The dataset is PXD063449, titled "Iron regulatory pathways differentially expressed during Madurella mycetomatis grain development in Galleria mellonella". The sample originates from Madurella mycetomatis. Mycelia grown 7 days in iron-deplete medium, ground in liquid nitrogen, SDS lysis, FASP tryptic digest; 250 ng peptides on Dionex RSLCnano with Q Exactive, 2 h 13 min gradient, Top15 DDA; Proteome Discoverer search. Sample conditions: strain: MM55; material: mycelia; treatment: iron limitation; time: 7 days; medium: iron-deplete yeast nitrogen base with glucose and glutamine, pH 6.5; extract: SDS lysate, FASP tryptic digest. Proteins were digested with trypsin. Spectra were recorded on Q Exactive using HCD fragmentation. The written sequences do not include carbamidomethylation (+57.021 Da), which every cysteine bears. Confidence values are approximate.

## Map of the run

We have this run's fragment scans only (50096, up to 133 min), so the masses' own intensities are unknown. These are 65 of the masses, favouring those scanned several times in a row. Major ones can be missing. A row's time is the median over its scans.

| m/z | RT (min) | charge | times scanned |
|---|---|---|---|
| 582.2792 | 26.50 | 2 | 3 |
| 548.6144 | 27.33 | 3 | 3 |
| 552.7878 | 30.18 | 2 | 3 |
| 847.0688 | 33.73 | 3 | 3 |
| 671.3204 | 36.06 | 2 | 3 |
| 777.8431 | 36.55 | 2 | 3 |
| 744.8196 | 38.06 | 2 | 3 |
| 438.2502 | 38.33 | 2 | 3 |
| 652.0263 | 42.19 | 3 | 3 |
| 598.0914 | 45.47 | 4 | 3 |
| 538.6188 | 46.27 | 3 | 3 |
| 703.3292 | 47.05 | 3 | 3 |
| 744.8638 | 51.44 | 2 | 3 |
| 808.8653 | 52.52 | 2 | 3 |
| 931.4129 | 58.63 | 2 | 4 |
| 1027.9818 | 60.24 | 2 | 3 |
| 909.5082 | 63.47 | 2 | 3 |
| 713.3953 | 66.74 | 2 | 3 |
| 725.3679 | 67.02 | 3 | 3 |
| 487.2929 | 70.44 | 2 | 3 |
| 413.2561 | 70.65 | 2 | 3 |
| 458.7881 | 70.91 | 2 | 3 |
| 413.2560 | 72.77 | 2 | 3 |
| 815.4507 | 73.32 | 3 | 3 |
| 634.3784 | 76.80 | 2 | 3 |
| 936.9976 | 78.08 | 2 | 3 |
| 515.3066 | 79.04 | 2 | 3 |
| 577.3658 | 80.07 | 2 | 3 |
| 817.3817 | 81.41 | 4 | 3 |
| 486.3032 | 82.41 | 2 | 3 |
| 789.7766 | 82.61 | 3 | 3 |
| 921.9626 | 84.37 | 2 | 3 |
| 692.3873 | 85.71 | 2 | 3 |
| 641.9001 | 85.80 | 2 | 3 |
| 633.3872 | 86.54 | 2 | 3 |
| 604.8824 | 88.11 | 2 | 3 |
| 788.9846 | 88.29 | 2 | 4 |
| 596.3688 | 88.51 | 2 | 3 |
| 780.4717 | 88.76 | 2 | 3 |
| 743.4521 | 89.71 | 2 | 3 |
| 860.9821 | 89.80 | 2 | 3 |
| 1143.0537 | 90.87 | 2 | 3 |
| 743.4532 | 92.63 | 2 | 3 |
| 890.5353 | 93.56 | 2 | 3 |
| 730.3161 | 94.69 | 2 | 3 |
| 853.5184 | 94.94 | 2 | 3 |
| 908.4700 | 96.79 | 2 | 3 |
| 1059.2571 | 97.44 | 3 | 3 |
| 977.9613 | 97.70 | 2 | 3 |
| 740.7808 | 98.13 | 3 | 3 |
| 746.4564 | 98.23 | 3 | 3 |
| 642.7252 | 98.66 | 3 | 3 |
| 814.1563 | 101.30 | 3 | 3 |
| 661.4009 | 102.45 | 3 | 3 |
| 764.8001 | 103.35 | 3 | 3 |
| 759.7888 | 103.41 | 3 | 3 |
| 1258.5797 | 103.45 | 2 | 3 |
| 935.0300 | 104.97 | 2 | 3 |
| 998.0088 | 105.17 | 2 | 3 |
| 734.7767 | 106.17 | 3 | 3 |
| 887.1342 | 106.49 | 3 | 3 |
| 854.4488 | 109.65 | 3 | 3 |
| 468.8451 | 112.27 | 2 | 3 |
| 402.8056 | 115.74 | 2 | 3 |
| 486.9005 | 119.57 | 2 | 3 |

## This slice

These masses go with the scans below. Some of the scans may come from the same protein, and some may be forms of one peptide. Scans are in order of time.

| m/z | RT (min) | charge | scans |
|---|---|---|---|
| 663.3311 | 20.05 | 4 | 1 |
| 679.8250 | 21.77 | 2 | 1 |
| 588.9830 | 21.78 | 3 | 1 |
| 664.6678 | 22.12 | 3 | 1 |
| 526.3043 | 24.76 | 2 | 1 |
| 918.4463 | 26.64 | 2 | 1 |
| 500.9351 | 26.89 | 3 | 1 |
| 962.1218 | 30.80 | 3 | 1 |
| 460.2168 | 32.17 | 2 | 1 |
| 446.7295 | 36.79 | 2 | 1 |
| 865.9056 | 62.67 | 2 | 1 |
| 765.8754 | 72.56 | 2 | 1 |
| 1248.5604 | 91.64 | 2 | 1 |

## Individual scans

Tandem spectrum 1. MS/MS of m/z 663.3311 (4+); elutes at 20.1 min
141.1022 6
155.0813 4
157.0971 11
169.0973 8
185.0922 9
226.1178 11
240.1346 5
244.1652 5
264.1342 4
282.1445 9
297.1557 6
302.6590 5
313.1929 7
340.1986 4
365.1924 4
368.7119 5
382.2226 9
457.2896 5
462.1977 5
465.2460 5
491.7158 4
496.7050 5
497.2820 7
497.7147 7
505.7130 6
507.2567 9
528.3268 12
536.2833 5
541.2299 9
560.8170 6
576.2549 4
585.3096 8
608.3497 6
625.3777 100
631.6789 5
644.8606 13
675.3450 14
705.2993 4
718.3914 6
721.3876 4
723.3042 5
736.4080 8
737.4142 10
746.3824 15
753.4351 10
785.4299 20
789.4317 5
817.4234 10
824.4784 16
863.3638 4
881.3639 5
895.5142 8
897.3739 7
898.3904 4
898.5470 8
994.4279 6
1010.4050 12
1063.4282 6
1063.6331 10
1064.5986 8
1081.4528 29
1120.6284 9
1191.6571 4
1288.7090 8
Assignments:
mz,ion
625.3777,y6
1081.4528,b11
785.4299,y17 2+
824.4784,y8
644.8606,y14 2+
1010.4050,b10
528.3268,y5
226.1178,internal-QP
157.0971,a2
753.4351,y7
185.0922,b2
1120.6284,y12
382.2226,internal-PAGR
282.1445,internal-PPS
507.2567,internal-PPSPAG
541.2299,b11 2+
895.5142,y9
1288.7090,y14
736.4080,y7-NH3
169.0973,internal-AP
313.1929,y6 2+
141.1022,internal-AP-CO
505.7130,b10 2+
1063.4282,b11-H2O
608.3497,y6-NH3
297.1557,internal-AQP
560.8170,y12 2+
465.2460,internal-PAGPAA
881.3639,b9
368.7119,y7-NH3 2+
244.1652,y2
723.3042,b7
496.7050,b10-H2O 2+
240.1346,internal-PAA
536.2833,internal-PAAAQP
457.2896,y4
155.0813,internal-PG
264.1342,internal-PPS-H2O
1191.6571,y13
576.2549,b6-H2O
863.3638,b9-H2O
705.2993,b7-H2O
Best hit: SPGQSHEGTEAPPSPAGPAAAQPAGRPK (very strong)

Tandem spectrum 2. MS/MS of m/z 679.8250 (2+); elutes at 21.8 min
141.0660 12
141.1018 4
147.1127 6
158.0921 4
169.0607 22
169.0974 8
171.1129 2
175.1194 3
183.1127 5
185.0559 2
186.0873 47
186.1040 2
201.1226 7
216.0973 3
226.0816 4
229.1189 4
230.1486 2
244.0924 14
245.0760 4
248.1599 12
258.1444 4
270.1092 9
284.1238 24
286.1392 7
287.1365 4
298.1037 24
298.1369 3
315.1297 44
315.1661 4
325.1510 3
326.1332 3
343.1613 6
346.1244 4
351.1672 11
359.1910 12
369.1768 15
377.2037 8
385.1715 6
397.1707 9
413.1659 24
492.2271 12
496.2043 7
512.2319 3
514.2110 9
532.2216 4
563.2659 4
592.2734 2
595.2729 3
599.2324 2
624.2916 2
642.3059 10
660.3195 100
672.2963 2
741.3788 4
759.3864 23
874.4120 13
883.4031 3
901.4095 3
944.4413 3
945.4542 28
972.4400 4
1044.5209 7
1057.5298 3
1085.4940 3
Assignments:
mz,ion
660.3195,y6
186.0873,b2
315.1297,b3
945.4542,y9
298.1037,b3-NH3
284.1238,internal-PAD
413.1659,internal-PADE
759.3864,y7
169.0607,b2-NH3
244.0924,internal-NE
874.4120,y8
359.1910,y3-H2O
492.2271,y4
248.1599,y2
642.3059,y6-H2O
397.1707,b4-NH3
514.2110,internal-PADET
169.0974,internal-PA
377.2037,y3
201.1226,internal-EV-CO
286.1392,internal-VAD
1044.5209,y10
147.1127,y1
343.1613,internal-NEV
158.0921,a2
741.3788,y7-H2O
141.1018,internal-PA-CO
226.0816,internal-NE-H2O
287.1365,a3
563.2659,y5
229.1189,internal-EV
245.0760,internal-DE
346.1244,internal-DET
325.1510,internal-NEV-H2O
216.0973,internal-NE-CO
171.1129,internal-VA
230.1486,y2-H2O
Best hit: ANEVADVPADETK (very strong)

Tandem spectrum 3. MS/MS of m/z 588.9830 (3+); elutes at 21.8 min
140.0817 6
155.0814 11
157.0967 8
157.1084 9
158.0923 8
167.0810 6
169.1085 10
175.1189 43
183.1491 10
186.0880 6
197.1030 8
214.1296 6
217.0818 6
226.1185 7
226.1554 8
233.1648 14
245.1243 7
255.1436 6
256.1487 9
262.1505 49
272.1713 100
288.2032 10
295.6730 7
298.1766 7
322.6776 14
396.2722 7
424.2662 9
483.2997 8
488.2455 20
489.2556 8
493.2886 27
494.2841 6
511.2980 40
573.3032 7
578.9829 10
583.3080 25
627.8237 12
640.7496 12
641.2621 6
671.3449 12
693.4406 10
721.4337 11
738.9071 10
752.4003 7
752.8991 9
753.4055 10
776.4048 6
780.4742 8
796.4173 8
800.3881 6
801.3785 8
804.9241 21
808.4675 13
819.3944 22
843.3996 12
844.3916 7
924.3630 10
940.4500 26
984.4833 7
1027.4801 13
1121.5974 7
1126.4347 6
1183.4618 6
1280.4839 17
Assignments:
mz,ion
262.1505,y2
175.1189,y1
511.2980,b5
493.2886,b5-H2O
940.4500,y8-NH3
583.3080,parent-NH3 3+
804.9241,y15 2+
488.2455,y4
322.6776,y5 2+
1027.4801,y9-NH3
808.4675,b8
843.3996,y7-NH3
671.3449,y12 2+
627.8237,y11 2+
721.4337,b7
155.0814,internal-GP
693.4406,a7
753.4055,b14 2+ M+2
157.1084,y1-H2O
424.2662,b4
752.8991,b14 2+ M+1
780.4742,a8
197.1030,b2-NH3
483.2997,a5
158.0923,y1-NH3
295.6730,b6-H2O 2+
752.4003,b14 2+
245.1243,y2-NH3
298.1766,internal-PLS
1121.5974,b11
396.2722,a4
776.4048,y14 2+
217.0818,internal-SE
214.1296,b2
Best hit: RGPLSPLSPSERPESR (very strong)

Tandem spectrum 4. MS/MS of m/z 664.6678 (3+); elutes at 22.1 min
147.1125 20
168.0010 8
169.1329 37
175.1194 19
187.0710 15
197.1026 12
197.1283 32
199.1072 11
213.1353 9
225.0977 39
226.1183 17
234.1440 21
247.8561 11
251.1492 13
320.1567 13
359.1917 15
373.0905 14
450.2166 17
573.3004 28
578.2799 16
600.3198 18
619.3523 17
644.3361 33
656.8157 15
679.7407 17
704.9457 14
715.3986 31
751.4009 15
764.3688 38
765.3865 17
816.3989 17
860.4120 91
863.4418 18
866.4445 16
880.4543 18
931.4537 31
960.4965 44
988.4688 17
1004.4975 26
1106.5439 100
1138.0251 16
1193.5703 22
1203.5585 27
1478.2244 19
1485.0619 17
Assignments:
mz,ion
860.4120,b8
960.4965,y10
764.3688,y8
644.3361,b6
931.4537,b9
573.3004,b5
234.1440,y2
147.1125,y1
863.4418,y9
450.2166,y4
578.2799,y6
Best hit: RTVSEATDATPVVSGATDSK (very strong)

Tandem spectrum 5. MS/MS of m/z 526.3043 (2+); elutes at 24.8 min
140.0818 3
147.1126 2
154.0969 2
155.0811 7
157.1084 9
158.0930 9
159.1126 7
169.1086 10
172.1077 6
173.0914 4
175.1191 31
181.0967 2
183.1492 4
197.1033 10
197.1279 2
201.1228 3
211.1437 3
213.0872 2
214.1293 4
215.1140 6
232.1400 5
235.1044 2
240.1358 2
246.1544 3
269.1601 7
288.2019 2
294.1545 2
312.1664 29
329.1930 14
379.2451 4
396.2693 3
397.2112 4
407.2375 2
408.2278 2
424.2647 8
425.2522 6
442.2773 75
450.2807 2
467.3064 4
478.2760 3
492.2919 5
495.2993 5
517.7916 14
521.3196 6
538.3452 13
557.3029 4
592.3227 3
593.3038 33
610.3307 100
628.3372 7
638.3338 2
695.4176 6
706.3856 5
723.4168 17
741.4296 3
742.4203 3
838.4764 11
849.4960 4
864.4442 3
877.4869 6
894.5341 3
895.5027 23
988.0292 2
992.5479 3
Assignments:
mz,ion
610.3307,b6
442.2773,y4
593.3038,b6-NH3
175.1191,y1
312.1664,y3-NH3
895.5027,y9
723.4168,b7
517.7916,parent-NH3 2+
329.1930,y3
838.4764,y8
197.1033,b2-NH3
158.0930,y1-NH3
157.1084,y1-H2O
424.2647,b4
155.0811,internal-GP
628.3372,y6
695.4176,a7
877.4869,b9
425.2522,y4-NH3
215.1140,y2-NH3
706.3856,b7-NH3
495.2993,b5
232.1400,y2
849.4960,a9
557.3029,y5
183.1492,internal-PL-CO
467.3064,a5
214.1293,b2
741.4296,y7
211.1437,internal-PL
592.3227,b6-H2O
396.2693,a4
478.2760,b5-NH3
407.2375,b4-NH3
294.1545,b3-NH3
Best hit: RGPLADLPGR (very strong)

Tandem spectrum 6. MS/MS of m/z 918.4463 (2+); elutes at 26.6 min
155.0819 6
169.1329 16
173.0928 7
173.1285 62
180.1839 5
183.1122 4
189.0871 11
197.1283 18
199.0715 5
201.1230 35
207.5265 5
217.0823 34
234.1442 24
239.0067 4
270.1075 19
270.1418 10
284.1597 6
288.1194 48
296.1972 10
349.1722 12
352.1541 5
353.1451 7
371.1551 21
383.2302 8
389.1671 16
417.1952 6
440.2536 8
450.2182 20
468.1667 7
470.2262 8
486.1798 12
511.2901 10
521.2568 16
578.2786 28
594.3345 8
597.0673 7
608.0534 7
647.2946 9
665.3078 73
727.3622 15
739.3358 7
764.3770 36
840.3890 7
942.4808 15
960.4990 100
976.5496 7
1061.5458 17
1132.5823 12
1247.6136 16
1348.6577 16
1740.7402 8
Compared with scan 4, this peptide measures about 156.10 Da lighter. Recurring here: scan 4's y2, y4, y6, y8 and y10. Shifted by that mass: that scan's b5 to 417.1952 (b4 here).
Assignments:
mz,ion
960.4990,y10
665.3078,y7
173.1285,a2
288.1194,internal-SEA
764.3770,y8
201.1230,b2
217.0823,internal-SE
578.2786,y6
234.1442,y2
450.2182,y4
270.1075,internal-SEA-H2O
197.1283,internal-PV
1061.5458,y11
1247.6136,y13
1348.6577,y14
389.1671,internal-SEAT
521.2568,y5
169.1329,internal-PV-CO
942.4808,y10-H2O
1132.5823,y12
349.1722,y3
189.0871,internal-SE-CO
296.1972,internal-PVV
270.1418,b3-H2O
511.2901,internal-PVVSGA
647.2946,y7-H2O
470.2262,b5-H2O
383.2302,internal-PVVS
173.0928,internal-AT
417.1952,b4
155.0819,internal-AT-H2O
199.0715,internal-SE-H2O
183.1122,b2-H2O
Best hit: TVSEATDATPVVSGATDSK (very strong)

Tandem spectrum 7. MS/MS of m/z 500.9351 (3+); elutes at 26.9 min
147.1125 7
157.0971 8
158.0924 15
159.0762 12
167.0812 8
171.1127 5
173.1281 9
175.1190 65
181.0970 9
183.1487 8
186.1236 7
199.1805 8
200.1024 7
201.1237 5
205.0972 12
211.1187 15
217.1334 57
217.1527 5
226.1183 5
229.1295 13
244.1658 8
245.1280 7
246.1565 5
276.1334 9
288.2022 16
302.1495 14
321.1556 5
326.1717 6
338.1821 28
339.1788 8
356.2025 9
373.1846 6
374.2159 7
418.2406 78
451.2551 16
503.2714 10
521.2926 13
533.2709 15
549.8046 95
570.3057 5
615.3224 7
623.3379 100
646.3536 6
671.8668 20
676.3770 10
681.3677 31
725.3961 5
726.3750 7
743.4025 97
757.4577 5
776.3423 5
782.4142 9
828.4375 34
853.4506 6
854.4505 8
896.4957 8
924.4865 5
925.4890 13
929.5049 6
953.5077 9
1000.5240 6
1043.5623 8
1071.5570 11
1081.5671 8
Assignments:
mz,ion
623.3379,y12 2+
743.4025,y7
549.8046,y11 2+
418.2406,y4
175.1190,y1
217.1334,internal-PF-CO
671.8668,y13 2+
533.2709,y5
158.0924,y1-NH3
302.1495,internal-PFG
521.2926,y10 2+
229.1295,y2-NH3
159.0762,b2
205.0972,internal-FG
953.5077,y9-NH3
356.2025,internal-GAAR
276.1334,internal-FGA
1081.5671,y11-NH3
200.1024,internal-GAA
726.3750,y7-NH3
245.1280,internal-PF
326.1717,internal-PID
646.3536,y6
373.1846,internal-PFGA
246.1565,y2
725.3961,y7-H2O
Best hit: ASPFGAARPIDTAAR (very strong)

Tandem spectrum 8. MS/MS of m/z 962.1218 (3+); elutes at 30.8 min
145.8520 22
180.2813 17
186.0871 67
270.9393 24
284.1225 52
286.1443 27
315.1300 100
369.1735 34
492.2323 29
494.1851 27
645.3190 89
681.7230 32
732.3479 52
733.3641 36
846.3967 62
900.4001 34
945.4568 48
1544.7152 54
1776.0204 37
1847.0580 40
Assignments:
mz,ion
315.1300,b3
645.3190,y6
186.0871,b2
846.3967,y8
1544.7152,y16
284.1225,internal-PAD
732.3479,y7
945.4568,y9
Best hit: ANEVADVPADETKAAAEEGAVNSPSGEQK (strong)

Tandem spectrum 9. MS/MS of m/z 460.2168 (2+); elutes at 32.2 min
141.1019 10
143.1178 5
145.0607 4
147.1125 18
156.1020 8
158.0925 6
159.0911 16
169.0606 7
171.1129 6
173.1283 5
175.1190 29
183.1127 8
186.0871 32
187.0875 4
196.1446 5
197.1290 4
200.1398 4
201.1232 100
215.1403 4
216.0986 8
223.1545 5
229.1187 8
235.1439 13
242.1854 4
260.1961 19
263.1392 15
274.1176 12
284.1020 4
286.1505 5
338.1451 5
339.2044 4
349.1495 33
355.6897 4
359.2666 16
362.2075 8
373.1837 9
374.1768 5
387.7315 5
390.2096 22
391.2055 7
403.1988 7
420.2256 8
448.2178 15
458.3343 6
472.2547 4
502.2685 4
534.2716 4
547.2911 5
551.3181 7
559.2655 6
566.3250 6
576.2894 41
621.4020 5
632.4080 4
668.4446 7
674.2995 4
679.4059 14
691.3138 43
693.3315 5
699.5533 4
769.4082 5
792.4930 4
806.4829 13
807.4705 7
Assignments:
mz,ion
201.1232,a2
691.3138,y5
576.2894,y4
175.1190,y1
390.2096,y3
159.0911,imm. W
274.1176,internal-WS
373.1837,y3-NH3
216.0986,internal-SQ
229.1187,b2
559.2655,y4-NH3
158.0925,y1-NH3
286.1505,y2-NH3
Best hit: DLDWSQR (weak)

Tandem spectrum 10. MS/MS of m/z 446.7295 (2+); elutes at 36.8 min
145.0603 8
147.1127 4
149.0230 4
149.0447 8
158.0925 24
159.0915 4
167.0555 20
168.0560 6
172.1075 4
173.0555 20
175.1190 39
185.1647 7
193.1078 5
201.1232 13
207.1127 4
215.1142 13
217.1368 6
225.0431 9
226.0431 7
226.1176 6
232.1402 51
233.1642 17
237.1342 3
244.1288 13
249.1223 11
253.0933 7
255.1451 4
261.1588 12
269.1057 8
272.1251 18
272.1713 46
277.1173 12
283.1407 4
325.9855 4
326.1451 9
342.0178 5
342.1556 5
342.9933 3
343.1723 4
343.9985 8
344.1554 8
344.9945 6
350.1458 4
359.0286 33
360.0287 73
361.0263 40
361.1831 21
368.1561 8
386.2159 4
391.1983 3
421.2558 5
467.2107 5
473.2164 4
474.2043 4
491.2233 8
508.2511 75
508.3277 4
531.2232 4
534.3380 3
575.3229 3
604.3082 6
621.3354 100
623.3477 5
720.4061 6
Assignments:
mz,ion
621.3354,y5
508.2511,y4
232.1402,y2
175.1190,y1
158.0925,y1-NH3
361.1831,y3
173.0555,b2
272.1251,b3
233.1642,internal-LF-CO
215.1142,y2-NH3
244.1288,a3
261.1588,internal-LF
277.1173,internal-FE
249.1223,internal-FE-CO
344.1554,y3-NH3
491.2233,y4-NH3
145.0603,a2
720.4061,y6
604.3082,y5-NH3
343.1723,y3-H2O
Best hit: DGVLFEGR (very strong)

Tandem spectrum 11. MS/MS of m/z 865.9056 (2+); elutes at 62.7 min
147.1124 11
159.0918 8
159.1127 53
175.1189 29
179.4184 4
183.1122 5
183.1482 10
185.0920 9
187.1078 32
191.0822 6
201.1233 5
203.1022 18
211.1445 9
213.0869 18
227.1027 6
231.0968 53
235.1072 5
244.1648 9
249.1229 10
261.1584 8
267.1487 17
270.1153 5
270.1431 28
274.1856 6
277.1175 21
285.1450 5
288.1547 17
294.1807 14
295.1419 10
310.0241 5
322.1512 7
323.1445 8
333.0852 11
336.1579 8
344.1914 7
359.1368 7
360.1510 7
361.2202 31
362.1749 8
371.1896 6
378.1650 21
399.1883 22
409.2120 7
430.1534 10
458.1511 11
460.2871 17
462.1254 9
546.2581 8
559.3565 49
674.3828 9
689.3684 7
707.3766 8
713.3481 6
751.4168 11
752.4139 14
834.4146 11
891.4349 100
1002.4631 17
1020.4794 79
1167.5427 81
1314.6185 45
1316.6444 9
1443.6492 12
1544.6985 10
Assignments:
mz,ion
891.4349,y8
1167.5427,y10
1020.4794,y9
159.1127,a2
231.0968,internal-TE
559.3565,y5
1314.6185,y11
187.1078,b2
361.2202,y3
175.1189,y1
270.1431,b3-H2O
399.1883,b4-H2O
277.1175,internal-EF
378.1650,internal-TEF
203.1022,internal-TE-CO
213.0869,internal-TE-H2O
288.1547,b3
1002.4631,y9-H2O
267.1487,internal-FF-CO
460.2871,y4
1443.6492,y12
834.4146,y7
333.0852,internal-GCD
1544.6985,y13
295.1419,internal-FF
249.1229,internal-EF-CO
674.3828,y6
462.1254,internal-EGCD
546.2581,b5-H2O
344.1914,y3-NH3
274.1856,y2
201.1233,internal-VT
183.1122,internal-VT-H2O
Best hit: SVTEFFEGCDVVSVR (very strong)

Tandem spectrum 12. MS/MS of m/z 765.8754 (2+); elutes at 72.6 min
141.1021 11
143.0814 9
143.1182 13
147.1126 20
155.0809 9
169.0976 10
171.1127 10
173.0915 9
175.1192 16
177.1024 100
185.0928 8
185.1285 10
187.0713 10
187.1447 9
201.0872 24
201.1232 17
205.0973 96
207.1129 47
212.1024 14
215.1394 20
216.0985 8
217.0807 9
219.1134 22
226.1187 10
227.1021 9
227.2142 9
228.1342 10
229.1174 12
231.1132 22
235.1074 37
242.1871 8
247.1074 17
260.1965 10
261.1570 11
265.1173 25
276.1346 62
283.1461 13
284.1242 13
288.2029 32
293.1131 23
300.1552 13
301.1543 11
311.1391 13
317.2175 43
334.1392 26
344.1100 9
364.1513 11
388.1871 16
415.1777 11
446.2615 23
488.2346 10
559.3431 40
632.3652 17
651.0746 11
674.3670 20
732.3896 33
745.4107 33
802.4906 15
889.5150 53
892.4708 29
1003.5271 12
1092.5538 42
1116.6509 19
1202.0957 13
Assignments:
mz,ion
177.1024,a2
205.0973,b2
276.1346,b3
317.2175,y3
1092.5538,y10
559.3431,y5
745.4107,y7
892.4708,y8
334.1392,internal-FAD
446.2615,y4
147.1126,y1
674.3670,y6
300.1552,internal-ADL
364.1513,internal-YAE
260.1965,y2
242.1871,y2-H2O
Best hit: GFAYAEFADLEGLK (very strong)

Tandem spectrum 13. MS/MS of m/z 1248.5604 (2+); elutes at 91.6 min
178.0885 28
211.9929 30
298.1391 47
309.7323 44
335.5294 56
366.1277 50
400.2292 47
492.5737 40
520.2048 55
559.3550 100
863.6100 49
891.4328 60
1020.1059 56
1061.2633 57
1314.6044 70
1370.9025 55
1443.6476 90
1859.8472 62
Relative to scan 11, this peptide measures about 765.31 Da heavier. The peaks in common include that scan's y5, y8, y11 and y12.
Assignments:
mz,ion
559.3550,y5
1443.6476,y12
1314.6044,y11
1859.8472,y16
891.4328,y8
520.2048,b5-H2O
366.1277,b3
Best hit: SYDATVESVTEFFEGCDVVSVR (strong)

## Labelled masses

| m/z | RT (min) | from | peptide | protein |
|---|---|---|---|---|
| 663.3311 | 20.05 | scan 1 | SPGQSHEGTEAPPSPAGPAAAQPAGRPK | Putative RNA-binding protein sce3 (A0A175VX94) |
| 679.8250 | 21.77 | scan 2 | ANEVADVPADETK | Putative RNA-binding protein sce3 (A0A175VX94) |
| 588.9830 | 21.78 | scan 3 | RGPLSPLSPSERPESR | Putative RNA-binding protein sce3 (A0A175VX94) |
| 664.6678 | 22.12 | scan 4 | RTVSEATDATPVVSGATDSK | Putative RNA-binding protein sce3 (A0A175VX94) |
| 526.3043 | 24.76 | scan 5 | RGPLADLPGR | Putative RNA-binding protein sce3 (A0A175VX94) |
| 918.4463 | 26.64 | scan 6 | TVSEATDATPVVSGATDSK | Putative RNA-binding protein sce3 (A0A175VX94) |
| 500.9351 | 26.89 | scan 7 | ASPFGAARPIDTAAR | Putative RNA-binding protein sce3 (A0A175VX94) |
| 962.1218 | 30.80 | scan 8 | ANEVADVPADETKAAAEEGAVNSPSGEQK | Putative RNA-binding protein sce3 (A0A175VX94) |
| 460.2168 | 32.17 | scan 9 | DLDWSQR (uncertain) | Putative RNA-binding protein sce3 (A0A175VX94), if the peptide is right |
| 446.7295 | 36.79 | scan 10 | DGVLFEGR | Putative RNA-binding protein sce3 (A0A175VX94) |
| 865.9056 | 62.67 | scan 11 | SVTEFFEGCDVVSVR | Putative RNA-binding protein sce3 (A0A175VX94) |
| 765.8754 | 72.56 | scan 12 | GFAYAEFADLEGLK | Putative RNA-binding protein sce3 (A0A175VX94) |
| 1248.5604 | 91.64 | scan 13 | SYDATVESVTEFFEGCDVVSVR | Putative RNA-binding protein sce3 (A0A175VX94) |

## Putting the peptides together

- Scans 1, 2, 3, 4, 5, 6, 7, 8, 10, 11, 12 and 13: 12 peptides of Putative RNA-binding protein sce3 (MMYC01_207781, A0A175VX94). These scans cover residues 89-110, 122-135, 141-148, 177-186, 221-236, 307-334, 340-374 and 419-447 of its 558 residues. Scan 9 may belong here too.